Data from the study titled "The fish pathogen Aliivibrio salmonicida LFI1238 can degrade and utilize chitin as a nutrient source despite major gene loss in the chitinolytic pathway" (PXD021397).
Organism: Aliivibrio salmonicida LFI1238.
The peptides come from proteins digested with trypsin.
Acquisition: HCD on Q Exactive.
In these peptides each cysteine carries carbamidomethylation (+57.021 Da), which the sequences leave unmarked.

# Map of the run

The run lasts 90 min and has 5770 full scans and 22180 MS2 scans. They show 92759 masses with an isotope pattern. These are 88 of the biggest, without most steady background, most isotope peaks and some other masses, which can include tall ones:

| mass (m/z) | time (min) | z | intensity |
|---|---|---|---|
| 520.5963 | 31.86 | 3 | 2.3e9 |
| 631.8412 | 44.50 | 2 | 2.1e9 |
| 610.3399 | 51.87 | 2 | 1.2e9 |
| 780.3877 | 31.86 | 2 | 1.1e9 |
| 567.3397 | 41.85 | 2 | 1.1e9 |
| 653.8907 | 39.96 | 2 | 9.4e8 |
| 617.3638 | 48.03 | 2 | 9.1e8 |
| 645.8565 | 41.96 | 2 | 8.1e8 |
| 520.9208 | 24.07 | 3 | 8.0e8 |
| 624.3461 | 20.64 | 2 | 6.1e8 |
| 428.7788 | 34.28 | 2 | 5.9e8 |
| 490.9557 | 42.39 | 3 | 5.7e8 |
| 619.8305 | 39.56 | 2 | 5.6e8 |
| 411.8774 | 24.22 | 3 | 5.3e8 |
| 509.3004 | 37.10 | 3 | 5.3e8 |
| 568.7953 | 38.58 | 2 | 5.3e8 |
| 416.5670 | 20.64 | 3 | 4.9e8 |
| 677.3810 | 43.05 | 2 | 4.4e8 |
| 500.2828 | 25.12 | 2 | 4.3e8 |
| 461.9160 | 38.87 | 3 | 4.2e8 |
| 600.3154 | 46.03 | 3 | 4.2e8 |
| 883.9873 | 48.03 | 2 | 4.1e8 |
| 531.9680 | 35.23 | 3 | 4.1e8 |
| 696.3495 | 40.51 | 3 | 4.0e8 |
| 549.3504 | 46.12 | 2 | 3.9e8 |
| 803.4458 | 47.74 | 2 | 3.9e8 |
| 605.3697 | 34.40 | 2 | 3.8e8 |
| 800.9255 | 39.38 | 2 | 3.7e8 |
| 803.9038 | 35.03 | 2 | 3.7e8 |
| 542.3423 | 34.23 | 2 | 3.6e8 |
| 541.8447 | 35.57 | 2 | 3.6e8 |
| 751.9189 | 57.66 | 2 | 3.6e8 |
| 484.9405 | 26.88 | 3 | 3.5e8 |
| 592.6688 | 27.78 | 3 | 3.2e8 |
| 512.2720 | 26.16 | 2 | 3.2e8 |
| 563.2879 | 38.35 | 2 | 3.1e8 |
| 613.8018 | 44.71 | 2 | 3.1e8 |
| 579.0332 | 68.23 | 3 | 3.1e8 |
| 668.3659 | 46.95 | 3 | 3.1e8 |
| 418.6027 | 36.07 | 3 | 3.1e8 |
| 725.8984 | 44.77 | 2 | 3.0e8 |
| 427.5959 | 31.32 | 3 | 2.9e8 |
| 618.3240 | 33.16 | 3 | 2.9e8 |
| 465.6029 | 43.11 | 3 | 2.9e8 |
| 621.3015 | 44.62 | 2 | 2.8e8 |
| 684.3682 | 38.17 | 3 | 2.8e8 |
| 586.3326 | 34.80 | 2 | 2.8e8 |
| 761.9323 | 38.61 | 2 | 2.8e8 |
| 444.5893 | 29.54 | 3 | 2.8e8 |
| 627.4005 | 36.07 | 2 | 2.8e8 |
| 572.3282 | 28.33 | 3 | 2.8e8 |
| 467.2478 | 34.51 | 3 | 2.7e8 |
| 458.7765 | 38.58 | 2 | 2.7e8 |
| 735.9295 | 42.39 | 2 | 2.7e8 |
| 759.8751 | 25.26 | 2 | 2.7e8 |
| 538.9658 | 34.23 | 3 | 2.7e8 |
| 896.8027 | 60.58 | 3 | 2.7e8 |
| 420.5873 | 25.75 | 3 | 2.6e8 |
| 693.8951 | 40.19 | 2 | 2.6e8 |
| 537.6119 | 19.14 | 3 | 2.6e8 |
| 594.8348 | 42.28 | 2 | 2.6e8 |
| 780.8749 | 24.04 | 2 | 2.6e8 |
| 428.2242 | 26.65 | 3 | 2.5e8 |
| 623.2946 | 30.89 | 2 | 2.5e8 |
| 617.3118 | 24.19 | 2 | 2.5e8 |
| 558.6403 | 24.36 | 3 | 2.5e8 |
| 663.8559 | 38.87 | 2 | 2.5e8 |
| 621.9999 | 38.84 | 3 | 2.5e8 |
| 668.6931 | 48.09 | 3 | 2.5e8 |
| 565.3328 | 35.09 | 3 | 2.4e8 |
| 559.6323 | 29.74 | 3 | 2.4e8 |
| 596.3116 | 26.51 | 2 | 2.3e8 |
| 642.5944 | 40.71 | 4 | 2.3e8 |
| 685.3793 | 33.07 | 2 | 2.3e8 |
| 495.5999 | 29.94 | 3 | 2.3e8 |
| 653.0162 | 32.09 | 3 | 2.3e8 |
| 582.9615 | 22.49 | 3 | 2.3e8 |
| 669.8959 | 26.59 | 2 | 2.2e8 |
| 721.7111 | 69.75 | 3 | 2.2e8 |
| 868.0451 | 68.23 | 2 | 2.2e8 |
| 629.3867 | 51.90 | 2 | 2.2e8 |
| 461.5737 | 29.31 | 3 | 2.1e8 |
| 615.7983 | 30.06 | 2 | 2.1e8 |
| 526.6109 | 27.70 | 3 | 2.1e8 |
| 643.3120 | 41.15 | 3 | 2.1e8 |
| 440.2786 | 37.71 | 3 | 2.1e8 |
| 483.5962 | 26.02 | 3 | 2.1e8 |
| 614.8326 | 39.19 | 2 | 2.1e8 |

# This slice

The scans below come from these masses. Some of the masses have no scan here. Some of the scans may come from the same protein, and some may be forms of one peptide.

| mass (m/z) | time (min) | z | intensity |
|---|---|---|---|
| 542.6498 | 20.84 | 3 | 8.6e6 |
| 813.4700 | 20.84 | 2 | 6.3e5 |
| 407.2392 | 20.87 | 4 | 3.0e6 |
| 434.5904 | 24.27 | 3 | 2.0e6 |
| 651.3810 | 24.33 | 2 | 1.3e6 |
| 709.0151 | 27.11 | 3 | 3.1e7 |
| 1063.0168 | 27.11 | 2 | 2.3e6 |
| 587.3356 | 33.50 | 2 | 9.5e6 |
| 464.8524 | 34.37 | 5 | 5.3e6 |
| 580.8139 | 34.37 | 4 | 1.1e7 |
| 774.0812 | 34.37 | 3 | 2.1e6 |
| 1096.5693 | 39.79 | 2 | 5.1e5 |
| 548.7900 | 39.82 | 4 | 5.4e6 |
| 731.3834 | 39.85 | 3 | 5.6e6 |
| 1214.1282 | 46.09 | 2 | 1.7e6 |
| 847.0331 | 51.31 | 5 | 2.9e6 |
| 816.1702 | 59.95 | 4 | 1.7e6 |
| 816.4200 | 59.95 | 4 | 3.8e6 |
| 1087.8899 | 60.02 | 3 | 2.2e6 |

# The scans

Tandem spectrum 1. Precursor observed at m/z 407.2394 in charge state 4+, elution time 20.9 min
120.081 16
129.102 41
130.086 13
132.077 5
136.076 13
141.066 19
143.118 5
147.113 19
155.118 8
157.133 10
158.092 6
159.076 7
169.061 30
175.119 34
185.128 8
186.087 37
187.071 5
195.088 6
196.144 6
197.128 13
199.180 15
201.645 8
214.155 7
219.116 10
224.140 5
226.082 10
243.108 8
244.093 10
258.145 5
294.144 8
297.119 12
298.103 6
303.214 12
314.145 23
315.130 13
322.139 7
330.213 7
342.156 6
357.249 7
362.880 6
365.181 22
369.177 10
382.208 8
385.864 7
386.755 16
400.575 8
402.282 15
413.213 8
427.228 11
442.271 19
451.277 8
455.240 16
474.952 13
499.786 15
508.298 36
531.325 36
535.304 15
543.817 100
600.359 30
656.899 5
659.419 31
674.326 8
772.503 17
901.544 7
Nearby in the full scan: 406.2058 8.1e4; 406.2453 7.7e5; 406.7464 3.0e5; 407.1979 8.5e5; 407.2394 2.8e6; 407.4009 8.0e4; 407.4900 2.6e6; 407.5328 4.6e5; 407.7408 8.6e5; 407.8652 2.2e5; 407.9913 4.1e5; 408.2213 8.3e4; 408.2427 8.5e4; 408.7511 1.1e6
Ion assignments:
m/z 157.133: internal IA-CO
m/z 158.092: a2
m/z 169.061: b2-NH3
m/z 175.119: y1
m/z 185.128: internal IA
m/z 186.087: b2
m/z 201.645: y3++
m/z 226.082: internal NE-H2O
m/z 243.108: internal NQ
m/z 244.093: internal NE
m/z 258.145: internal KE
m/z 297.119: b3-NH3
m/z 303.214: y2
m/z 314.145: b3
m/z 315.130: internal ANE
m/z 330.213: y5++
m/z 362.880: y9+++
m/z 386.755: y6++
m/z 400.575: y10+++
m/z 402.282: y3
m/z 427.228: b4
m/z 442.271: y7-H2O++
m/z 451.277: y7++
m/z 499.786: y8-NH3++
m/z 508.298: y8++
m/z 531.325: y4
m/z 535.304: y9-NH3++
m/z 543.817: y9++
m/z 600.359: y10++
m/z 656.899: y11++
m/z 659.419: y5
m/z 772.503: y6
m/z 901.544: y7
Best hit: ANQLIANELKEVKR
Est. probability: 99%
Competing matches: none

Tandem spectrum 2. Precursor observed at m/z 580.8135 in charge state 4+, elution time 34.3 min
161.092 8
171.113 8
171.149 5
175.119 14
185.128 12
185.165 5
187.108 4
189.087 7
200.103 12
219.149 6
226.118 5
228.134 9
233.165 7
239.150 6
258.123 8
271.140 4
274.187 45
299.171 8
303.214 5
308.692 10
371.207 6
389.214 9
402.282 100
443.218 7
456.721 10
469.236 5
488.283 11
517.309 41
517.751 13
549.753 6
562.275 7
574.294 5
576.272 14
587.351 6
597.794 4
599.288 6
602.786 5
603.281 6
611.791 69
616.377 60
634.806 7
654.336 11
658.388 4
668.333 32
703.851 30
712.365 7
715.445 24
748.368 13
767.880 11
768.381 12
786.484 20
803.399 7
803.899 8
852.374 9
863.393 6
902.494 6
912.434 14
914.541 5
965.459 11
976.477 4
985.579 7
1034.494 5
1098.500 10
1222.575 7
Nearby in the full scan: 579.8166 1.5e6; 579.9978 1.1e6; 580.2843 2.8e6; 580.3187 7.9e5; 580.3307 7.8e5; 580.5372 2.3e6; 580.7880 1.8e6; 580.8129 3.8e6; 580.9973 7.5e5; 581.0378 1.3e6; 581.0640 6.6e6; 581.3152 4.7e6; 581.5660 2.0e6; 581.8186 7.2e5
Ion assignments:
m/z 161.092: a2
m/z 171.113: internal AV
m/z 185.128: internal AI
m/z 189.087: b2
m/z 200.103: internal AQ
m/z 258.123: internal WA
m/z 271.140: internal AQA
m/z 299.171: internal QAV
m/z 303.214: y2
m/z 308.692: y5++
m/z 371.207: internal IWA
m/z 402.282: y3
m/z 517.309: y4
m/z 576.272: b9++
m/z 602.786: b10-H2O++
m/z 603.281: b10-NH3++
m/z 611.791: b10++
m/z 616.377: y5
m/z 668.333: b11++
m/z 703.851: b12++
m/z 715.445: y6
m/z 767.880: b13++
m/z 768.381: b13++ isotope
m/z 786.484: y7
m/z 803.399: b14++
m/z 803.899: b14++ isotope
m/z 852.374: b7
m/z 914.541: y8
m/z 965.459: b8
m/z 985.579: y9
m/z 1222.575: b10
Best hit: STFNQHHIWAIAQAVVDVRK
Est. probability: 99%
Competing matches: none

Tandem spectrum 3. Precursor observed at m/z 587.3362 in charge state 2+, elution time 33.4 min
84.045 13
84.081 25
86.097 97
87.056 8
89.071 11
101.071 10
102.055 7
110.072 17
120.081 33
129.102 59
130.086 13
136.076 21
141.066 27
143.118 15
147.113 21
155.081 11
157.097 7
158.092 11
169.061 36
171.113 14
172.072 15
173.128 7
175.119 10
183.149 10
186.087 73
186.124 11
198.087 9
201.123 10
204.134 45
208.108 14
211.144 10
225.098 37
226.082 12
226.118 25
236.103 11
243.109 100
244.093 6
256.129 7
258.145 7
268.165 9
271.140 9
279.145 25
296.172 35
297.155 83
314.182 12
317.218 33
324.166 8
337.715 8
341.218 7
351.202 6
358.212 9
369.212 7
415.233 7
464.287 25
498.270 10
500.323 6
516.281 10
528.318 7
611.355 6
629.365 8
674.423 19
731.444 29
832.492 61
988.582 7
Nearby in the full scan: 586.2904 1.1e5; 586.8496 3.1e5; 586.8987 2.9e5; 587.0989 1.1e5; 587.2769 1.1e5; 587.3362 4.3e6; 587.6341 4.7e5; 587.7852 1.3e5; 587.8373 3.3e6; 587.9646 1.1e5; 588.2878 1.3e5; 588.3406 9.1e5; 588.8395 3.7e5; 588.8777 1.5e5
Ion assignments:
m/z 84.081: imm. K-NH3
m/z 86.097: imm. L/I
m/z 87.056: imm. N
m/z 120.081: imm. F
m/z 129.102: y1-H2O
m/z 130.086: y1-NH3
m/z 143.118: internal LG-CO
m/z 147.113: y1
m/z 155.081: internal GP
m/z 157.097: internal GV
m/z 158.092: a2
m/z 169.061: b2-NH3
m/z 171.113: internal LG
m/z 172.072: internal NG
m/z 173.128: internal VT-CO
m/z 183.149: internal PL-CO
m/z 186.087: b2
m/z 186.124: y2-H2O
m/z 201.123: internal VT
m/z 204.134: y2
m/z 211.144: internal PL
m/z 225.098: b3-H2O
m/z 226.082: b3-NH3
m/z 243.109: b3
m/z 256.129: internal TGP
m/z 258.145: internal GVT
m/z 268.165: internal GPL
m/z 271.140: internal NGV
m/z 317.218: y3
m/z 324.166: b4-H2O
m/z 337.715: y6++
m/z 358.212: internal PLF
m/z 369.212: internal TGPL
m/z 415.233: internal GPLF
m/z 464.287: y4
m/z 528.318: internal PLFLG
m/z 674.423: y6
m/z 731.444: y7
m/z 832.492: y8
m/z 988.582: y10
Best hit: ANGVTGPLFLGK
Est. probability: 99%
Competing matches: none

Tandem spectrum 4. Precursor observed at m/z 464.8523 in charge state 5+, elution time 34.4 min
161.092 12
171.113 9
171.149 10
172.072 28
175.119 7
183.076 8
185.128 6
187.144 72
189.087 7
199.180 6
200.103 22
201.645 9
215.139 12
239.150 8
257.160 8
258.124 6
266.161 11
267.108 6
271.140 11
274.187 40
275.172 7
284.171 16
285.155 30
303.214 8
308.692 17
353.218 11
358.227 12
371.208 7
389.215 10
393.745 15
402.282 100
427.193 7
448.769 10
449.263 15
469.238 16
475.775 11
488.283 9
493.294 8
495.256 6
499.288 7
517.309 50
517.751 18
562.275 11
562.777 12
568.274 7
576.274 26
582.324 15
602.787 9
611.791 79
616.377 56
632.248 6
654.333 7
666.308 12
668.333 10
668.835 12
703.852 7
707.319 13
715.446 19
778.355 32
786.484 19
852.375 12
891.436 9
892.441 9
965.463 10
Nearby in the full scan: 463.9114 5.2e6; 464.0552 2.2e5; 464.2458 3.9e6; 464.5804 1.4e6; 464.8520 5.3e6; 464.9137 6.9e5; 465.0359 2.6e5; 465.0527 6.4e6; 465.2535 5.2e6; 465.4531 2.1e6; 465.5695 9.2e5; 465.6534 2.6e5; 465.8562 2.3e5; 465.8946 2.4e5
The same neutral mass as scan 2, in a different charge state and at about the same time. Recurring here: that scan's b12++, y2, y3, y4, y5, y5++, y6 and y7.
Ion assignments:
m/z 161.092: a2
m/z 171.113: internal AV
m/z 185.128: internal AI
m/z 189.087: b2
m/z 200.103: internal AQ
m/z 201.645: y3++
m/z 239.150: y6+++
m/z 258.124: internal WA
m/z 271.140: internal AQA
m/z 303.214: y2
m/z 308.692: y5++
m/z 358.227: y6++
m/z 371.208: internal IWA
m/z 393.745: y7++
m/z 402.282: y3
m/z 448.769: y8-H2O++
m/z 449.263: y8-NH3++
m/z 493.294: y9++
m/z 517.309: y4
m/z 576.274: b9++
m/z 602.787: b10-H2O++
m/z 611.791: b10++
m/z 616.377: y5
m/z 668.333: b11++
m/z 668.835: b11++ isotope
m/z 703.852: b12++
m/z 715.446: y6
m/z 786.484: y7
m/z 852.375: b7
m/z 965.463: b8
Best hit: STFNQHHIWAIAQAVVDVRK
Est. probability: 99%
Competing matches: none
Probable second peptide in the scan: TLGNLIAMYEHK, charge 3, m/z 463.91; its peaks: b2 215.139, y2 284.171, b5 499.288, y5 707.319, y6 778.355, y7 891.436

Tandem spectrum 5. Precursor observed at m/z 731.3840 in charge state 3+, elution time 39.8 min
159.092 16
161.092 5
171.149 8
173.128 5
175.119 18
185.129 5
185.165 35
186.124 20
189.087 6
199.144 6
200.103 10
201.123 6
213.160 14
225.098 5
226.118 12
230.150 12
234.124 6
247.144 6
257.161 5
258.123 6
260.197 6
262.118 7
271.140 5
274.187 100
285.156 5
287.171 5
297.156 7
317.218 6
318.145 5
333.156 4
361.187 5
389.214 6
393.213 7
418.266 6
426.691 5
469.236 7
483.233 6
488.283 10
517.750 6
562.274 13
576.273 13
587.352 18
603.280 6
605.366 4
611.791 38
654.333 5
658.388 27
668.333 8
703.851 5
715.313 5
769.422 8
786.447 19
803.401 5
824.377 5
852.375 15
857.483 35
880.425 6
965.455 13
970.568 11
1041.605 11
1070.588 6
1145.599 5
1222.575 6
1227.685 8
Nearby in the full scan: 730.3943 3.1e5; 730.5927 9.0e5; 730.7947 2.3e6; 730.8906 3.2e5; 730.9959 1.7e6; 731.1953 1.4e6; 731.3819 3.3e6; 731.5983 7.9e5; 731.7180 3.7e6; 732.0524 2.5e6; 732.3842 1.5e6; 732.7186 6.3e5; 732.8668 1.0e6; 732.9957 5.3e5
Against scan 2, this peptide measures about 128.09 Da lighter. Shared peaks include scan 2's b7, b8, b9++, b10, b10++, b11++, b12++ and b14++. Shifted by that mass: scan 2's y2 to 175.119 (y1 here), y3 to 274.187 (y2 here), y4 to 389.214 (y3 here), y5 to 488.283 (y4 here), y6 to 587.352 (y5 here).
Ion assignments:
m/z 159.092: imm. W
m/z 161.092: a2
m/z 171.149: internal VV-CO
m/z 175.119: y1
m/z 185.129: internal AI
m/z 189.087: b2
m/z 199.144: internal VV
m/z 200.103: internal AQ
m/z 234.124: internal FN-CO
m/z 257.161: y2-NH3
m/z 258.123: internal WA
m/z 262.118: internal FN
m/z 271.140: internal AQA
m/z 274.187: y2
m/z 318.145: b3-H2O
m/z 389.214: y3
m/z 426.691: b7++
m/z 483.233: b8++
m/z 488.283: y4
m/z 576.273: b9++
m/z 587.352: y5
m/z 603.280: b10-NH3++
m/z 611.791: b10++
m/z 658.388: y6
m/z 668.333: b11++
m/z 703.851: b12++
m/z 715.313: b6
m/z 769.422: y7-NH3
m/z 786.447: y7
m/z 803.401: b14++
m/z 824.377: a7
m/z 852.375: b7
m/z 857.483: y8
m/z 965.455: b8
m/z 970.568: y9
m/z 1041.605: y10
m/z 1222.575: b10
m/z 1227.685: y11
Best hit: STFNQHHIWAIAQAVVDVR
Est. probability: 99%
Competing matches: none

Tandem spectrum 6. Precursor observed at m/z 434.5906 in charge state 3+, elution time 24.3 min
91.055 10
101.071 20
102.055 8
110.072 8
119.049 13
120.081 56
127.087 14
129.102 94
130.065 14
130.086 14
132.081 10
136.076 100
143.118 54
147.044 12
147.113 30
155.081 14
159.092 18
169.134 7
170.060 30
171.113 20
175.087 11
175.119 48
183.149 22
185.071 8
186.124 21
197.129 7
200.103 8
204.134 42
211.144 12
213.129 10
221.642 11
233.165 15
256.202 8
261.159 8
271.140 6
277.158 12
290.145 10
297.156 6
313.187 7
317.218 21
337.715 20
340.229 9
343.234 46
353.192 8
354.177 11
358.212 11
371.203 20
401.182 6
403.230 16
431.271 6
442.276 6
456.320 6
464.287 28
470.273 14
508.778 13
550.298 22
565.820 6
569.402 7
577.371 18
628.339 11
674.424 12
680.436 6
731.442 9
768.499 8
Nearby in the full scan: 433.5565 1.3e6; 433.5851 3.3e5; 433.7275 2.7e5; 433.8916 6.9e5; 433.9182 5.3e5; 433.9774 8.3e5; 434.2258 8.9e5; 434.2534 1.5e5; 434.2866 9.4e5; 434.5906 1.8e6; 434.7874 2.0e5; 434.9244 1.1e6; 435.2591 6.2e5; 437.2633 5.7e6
Relative to scan 3, the neutral mass is about 128.09 Da heavier. Recurring here: scan 3's y1, y2, y3, y4, y6, y6++ and y7. Moved by the same mass: that scan's b3 to 371.203 (b4 here).
Ion assignments:
m/z 120.081: imm. F
m/z 129.102: y1-H2O
m/z 130.086: y1-NH3
m/z 147.113: y1
m/z 186.124: y2-H2O
m/z 204.134: y2
m/z 271.140: internal NGV
m/z 277.158: b6-H2O++
m/z 297.156: b3-NH3
m/z 317.218: y3
m/z 337.715: y6++
m/z 353.192: b4-H2O
m/z 354.177: b4-NH3
m/z 358.212: internal PLF
m/z 371.203: b4
m/z 442.276: a5
m/z 464.287: y4
m/z 470.273: b5
m/z 577.371: y5
m/z 628.339: b7
m/z 674.424: y6
m/z 731.442: y7
Best hit: KANGVTGPLFLGK
Est. probability: 99%
Competing matches: none

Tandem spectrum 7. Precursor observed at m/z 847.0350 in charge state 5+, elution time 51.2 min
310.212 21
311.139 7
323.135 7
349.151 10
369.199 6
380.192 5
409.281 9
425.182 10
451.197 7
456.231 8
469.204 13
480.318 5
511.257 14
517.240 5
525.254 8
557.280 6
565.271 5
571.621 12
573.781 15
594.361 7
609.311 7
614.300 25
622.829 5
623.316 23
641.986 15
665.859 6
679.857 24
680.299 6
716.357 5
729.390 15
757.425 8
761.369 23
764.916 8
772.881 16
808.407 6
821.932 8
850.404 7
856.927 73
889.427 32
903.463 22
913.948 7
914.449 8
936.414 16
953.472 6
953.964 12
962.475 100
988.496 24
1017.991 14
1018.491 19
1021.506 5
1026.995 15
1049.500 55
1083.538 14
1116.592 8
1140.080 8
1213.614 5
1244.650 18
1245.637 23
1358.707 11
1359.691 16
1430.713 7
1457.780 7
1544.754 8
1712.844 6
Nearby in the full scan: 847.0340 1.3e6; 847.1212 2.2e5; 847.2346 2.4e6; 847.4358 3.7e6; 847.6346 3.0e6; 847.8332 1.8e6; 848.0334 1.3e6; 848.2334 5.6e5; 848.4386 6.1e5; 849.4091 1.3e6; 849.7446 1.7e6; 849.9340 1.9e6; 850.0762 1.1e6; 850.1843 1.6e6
Ion assignments:
m/z 310.212: internal IPV
m/z 311.139: b3-NH3
m/z 349.151: internal ANY
m/z 369.199: y3
m/z 380.192: internal PNPA
m/z 409.281: internal PVLV
m/z 425.182: internal NYF
m/z 456.231: y4
m/z 469.204: internal PANAD
m/z 480.318: internal PVLVA
m/z 525.254: b9++
m/z 557.280: y5
m/z 565.271: b10-NH3++
m/z 571.621: y16+++
m/z 573.781: b10++
m/z 594.361: internal PVLVAN
m/z 614.300: y6
m/z 622.829: y11++
m/z 623.316: b11++
m/z 641.986: y18+++
m/z 679.857: b12++
m/z 729.390: b13++
m/z 761.369: y7
m/z 764.916: b14++
m/z 772.881: y14++
m/z 808.407: y15++
m/z 821.932: b15++
m/z 856.927: y16++
m/z 889.427: y8
m/z 903.463: b16++
m/z 913.948: y17++
m/z 914.449: y17++ isotope
m/z 936.414: b8
m/z 953.472: y18-H2O++
m/z 953.964: y18-NH3++
m/z 962.475: y18++
m/z 988.496: y9
m/z 1017.991: y19-H2O++
m/z 1018.491: y19-NH3++
m/z 1021.506: a9
m/z 1026.995: y19++
m/z 1049.500: b9
m/z 1083.538: y20++
m/z 1116.592: y10
m/z 1140.080: y21++
m/z 1213.614: y22++
m/z 1244.650: y11
m/z 1358.707: b12
m/z 1430.713: y13
m/z 1457.780: b13
m/z 1544.754: y14
m/z 1712.844: y16
Best hit: AQQEDLHNIPVLVANYFLLEPNPANADQKVQFGTSGHR
Est. probability: 99%
Competing matches: none

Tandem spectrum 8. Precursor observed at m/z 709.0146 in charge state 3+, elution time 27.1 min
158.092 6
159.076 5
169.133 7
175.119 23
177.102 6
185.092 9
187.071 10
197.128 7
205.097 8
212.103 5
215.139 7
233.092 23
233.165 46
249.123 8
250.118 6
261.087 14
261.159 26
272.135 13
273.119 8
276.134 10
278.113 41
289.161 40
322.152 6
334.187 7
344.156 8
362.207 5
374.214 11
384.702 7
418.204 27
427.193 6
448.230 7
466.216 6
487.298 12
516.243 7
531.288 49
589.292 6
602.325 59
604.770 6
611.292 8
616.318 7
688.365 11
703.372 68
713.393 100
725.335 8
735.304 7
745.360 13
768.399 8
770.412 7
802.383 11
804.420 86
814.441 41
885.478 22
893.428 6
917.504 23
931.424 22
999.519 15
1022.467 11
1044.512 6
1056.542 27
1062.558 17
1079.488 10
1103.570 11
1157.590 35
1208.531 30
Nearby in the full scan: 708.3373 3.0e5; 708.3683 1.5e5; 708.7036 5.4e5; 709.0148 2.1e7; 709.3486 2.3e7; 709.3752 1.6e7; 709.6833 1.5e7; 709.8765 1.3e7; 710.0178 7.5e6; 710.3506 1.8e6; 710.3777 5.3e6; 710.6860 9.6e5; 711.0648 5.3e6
Ion assignments:
m/z 158.092: y1-NH3
m/z 159.076: internal EG-CO
m/z 169.133: internal PV-CO
m/z 175.119: y1
m/z 187.071: internal EG
m/z 197.128: internal PV
m/z 212.103: internal NP
m/z 215.139: internal LT
m/z 250.118: a2
m/z 261.087: b2-NH3
m/z 272.135: y2-NH3
m/z 278.113: b2
m/z 289.161: y2
m/z 334.187: internal PVH
m/z 418.204: y3
m/z 448.230: internal NPVH
m/z 531.288: y4
m/z 602.325: y5
m/z 604.770: b12++
m/z 611.292: b5
m/z 703.372: y6
m/z 725.335: b7
m/z 804.420: y7
m/z 893.428: b9
m/z 917.504: y8
m/z 1022.467: b10
m/z 1079.488: b11
m/z 1103.570: y10
m/z 1208.531: b12
Best hit: YNPVHGGPAEGELTTAIENR
Est. probability: 99%
Competing matches: none

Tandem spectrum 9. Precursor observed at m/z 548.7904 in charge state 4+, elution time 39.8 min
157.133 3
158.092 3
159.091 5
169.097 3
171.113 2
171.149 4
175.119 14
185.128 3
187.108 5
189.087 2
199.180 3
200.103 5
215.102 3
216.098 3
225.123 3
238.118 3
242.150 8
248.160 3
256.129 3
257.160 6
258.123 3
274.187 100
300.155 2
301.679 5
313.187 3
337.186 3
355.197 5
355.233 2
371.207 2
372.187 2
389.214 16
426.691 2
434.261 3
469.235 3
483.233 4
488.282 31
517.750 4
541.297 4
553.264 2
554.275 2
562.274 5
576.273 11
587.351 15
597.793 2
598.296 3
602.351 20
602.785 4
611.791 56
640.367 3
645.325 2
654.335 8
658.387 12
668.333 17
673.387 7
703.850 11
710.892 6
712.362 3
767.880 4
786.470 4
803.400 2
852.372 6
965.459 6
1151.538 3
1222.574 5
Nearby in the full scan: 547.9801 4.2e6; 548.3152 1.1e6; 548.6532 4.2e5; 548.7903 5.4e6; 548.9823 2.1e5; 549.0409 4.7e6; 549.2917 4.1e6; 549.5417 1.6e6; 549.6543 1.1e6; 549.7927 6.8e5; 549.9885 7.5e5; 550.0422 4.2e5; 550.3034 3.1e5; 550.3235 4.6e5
Same neutral mass as scan 5, in a different charge state and at about the same time. Recurring here: that scan's b12++, b14++, y1, y2, y3, y4, y5 and y6.
Ion assignments:
m/z 157.133: internal AI-CO
m/z 158.092: y1-NH3
m/z 159.091: imm. W
m/z 171.113: internal AV
m/z 175.119: y1
m/z 185.128: internal AI
m/z 187.108: internal VD-CO
m/z 189.087: b2
m/z 200.103: internal AQ
m/z 215.102: internal VD
m/z 257.160: y2-NH3
m/z 258.123: internal WA
m/z 274.187: y2
m/z 313.187: internal IAQ
m/z 371.207: y3-H2O
m/z 372.187: y3-NH3
m/z 389.214: y3
m/z 426.691: b7++
m/z 483.233: b8++
m/z 488.282: y4
m/z 576.273: b9++
m/z 587.351: y5
m/z 602.785: b10-H2O++
m/z 611.791: b10++
m/z 658.387: y6
m/z 668.333: b11++
m/z 703.850: b12++
m/z 767.880: b13++
m/z 803.400: b14++
m/z 852.372: b7
m/z 965.459: b8
m/z 1151.538: b9
m/z 1222.574: b10
Best hit: STFNQHHIWAIAQAVVDVR
Est. probability: 99%
Competing matches: none

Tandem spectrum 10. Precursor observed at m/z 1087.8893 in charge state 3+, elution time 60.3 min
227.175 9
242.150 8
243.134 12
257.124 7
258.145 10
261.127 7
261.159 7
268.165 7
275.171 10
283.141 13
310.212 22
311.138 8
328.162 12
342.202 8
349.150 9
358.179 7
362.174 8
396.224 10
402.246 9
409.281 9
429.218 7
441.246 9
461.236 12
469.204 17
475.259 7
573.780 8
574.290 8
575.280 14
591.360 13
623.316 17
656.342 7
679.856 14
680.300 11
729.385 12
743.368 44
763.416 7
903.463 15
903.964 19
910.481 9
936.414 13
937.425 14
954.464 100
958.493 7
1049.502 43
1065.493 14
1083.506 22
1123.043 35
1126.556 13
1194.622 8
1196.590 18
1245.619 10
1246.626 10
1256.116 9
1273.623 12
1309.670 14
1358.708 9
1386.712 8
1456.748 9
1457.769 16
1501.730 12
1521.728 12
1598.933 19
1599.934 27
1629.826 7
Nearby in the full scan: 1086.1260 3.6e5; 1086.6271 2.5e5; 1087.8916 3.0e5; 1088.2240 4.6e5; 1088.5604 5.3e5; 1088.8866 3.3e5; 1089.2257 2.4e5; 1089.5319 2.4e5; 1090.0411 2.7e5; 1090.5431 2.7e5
Compared with scan 7, the neutral mass is about 969.49 Da lighter. The peaks in common include scan 7's b9, b10++, b11++, b12, b12++, b13, b13++ and b16++. Shifted by that mass: scan 7's y16 to 743.368 (y7 here).
Ion assignments:
m/z 227.175: internal LL
m/z 243.134: internal LE
m/z 257.124: internal QQ
m/z 258.145: y2-NH3
m/z 261.159: internal FL
m/z 275.171: y2
m/z 283.141: internal NPA
m/z 310.212: internal IPV
m/z 311.138: b3-NH3
m/z 328.162: b3
m/z 349.150: internal ANY
m/z 409.281: internal PVLV
m/z 461.236: y4
m/z 469.204: internal PANAD
m/z 573.780: b10++
m/z 575.280: y5
m/z 623.316: b11++
m/z 679.856: b12++
m/z 729.385: b13++
m/z 743.368: y7
m/z 903.463: b16++
m/z 903.964: b16++ isotope
m/z 936.414: b8
m/z 937.425: b8 isotope
m/z 954.464: y9
m/z 1049.502: b9
m/z 1065.493: y10-H2O
m/z 1083.506: y10
m/z 1194.622: b21-NH3++
m/z 1196.590: y11
m/z 1245.619: b11
m/z 1246.626: b11 isotope
m/z 1309.670: y12
m/z 1358.708: b12
m/z 1456.748: y13
m/z 1457.769: b13
Best hit: AQQEDLHNIPVLVANYFLLEPNPANADQK
Est. probability: 99%
Competing matches: none

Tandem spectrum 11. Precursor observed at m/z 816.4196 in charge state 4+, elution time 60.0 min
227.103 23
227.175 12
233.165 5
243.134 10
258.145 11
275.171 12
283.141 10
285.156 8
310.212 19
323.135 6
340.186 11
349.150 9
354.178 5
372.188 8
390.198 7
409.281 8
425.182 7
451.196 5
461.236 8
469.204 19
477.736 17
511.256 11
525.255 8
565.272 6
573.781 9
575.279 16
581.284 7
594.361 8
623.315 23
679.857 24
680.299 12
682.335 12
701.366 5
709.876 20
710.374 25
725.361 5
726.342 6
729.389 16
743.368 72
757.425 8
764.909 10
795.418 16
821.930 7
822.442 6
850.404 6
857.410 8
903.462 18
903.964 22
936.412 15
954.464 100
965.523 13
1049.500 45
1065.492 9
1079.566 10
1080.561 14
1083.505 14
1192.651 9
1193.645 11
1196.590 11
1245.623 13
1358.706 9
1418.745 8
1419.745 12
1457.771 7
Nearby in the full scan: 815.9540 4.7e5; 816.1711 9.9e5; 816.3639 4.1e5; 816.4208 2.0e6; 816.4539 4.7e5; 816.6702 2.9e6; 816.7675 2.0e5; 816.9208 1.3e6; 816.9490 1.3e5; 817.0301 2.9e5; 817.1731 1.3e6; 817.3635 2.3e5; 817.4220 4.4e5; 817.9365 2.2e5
Ion assignments:
m/z 227.103: internal EP
m/z 227.175: internal LL
m/z 243.134: internal LE
m/z 258.145: y2-NH3
m/z 275.171: y2
m/z 283.141: internal NPA
m/z 285.156: internal VAN
m/z 310.212: internal IPV
m/z 340.186: internal LEP
m/z 349.150: internal ANY
m/z 354.178: internal PANA
m/z 372.188: y7++
m/z 390.198: y3
m/z 409.281: internal PVLV
m/z 425.182: internal NYF
m/z 461.236: y4
m/z 469.204: internal PANAD
m/z 477.736: y9++
m/z 525.255: b9++
m/z 565.272: b10-NH3++
m/z 573.781: b10++
m/z 575.279: y5
m/z 594.361: internal PVLVAN
m/z 623.315: b11++
m/z 679.857: b12++
m/z 725.361: y7-H2O
m/z 726.342: y7-NH3
m/z 729.389: b13++
m/z 743.368: y7
m/z 764.909: b14++
m/z 821.930: b15++
m/z 857.410: y8
m/z 903.462: b16++
m/z 903.964: b16++ isotope
m/z 936.412: b8
m/z 954.464: y9
m/z 1049.500: b9
m/z 1065.492: y10-H2O
m/z 1083.505: y10
m/z 1196.590: y11
m/z 1245.623: b11
m/z 1358.706: b12
m/z 1457.771: b13
Best hit: AQQEDLHNIPVLVANYFLLEPNPANADQK picked at isotope +1
Est. probability: 99%
Competing matches: none

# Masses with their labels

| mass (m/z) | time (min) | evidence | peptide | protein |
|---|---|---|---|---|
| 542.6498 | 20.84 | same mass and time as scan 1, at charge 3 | ANQLIANELKEVKR | pgm |
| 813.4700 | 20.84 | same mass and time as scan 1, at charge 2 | ANQLIANELKEVKR | pgm |
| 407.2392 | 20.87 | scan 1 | ANQLIANELKEVKR | pgm |
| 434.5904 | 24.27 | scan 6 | KANGVTGPLFLGK | pgm |
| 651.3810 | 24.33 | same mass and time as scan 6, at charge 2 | KANGVTGPLFLGK | pgm |
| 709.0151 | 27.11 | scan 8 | YNPVHGGPAEGELTTAIENR | pgm |
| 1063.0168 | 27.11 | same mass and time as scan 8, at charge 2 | YNPVHGGPAEGELTTAIENR | pgm |
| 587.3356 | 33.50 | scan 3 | ANGVTGPLFLGK | pgm |
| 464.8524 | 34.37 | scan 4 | STFNQHHIWAIAQAVVDVRK | pgm |
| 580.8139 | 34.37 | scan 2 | STFNQHHIWAIAQAVVDVRK | pgm |
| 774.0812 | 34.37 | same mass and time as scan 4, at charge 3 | STFNQHHIWAIAQAVVDVRK | pgm |
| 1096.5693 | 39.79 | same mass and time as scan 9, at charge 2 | STFNQHHIWAIAQAVVDVR | pgm |
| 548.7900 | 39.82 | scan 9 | STFNQHHIWAIAQAVVDVR | pgm |
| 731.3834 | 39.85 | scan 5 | STFNQHHIWAIAQAVVDVR | pgm |
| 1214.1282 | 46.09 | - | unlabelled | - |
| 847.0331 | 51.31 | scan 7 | AQQEDLHNIPVLVANYFLLEPNPANADQKVQFGTSGHR | pgm |
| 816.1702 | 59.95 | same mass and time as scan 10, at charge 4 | AQQEDLHNIPVLVANYFLLEPNPANADQK | pgm |
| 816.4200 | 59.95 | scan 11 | AQQEDLHNIPVLVANYFLLEPNPANADQK picked at isotope +1 | pgm |
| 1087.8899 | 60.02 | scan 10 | AQQEDLHNIPVLVANYFLLEPNPANADQK | pgm |

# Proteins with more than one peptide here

- Scans 1, 2, 3, 4, 5, 6, 7, 8, 9, 10 and 11: 8 peptides of Phosphoglucomutase (pgm, B6EHM4). These scans cover residues 11-48, 54-85 and 157-190 of its 548 residues.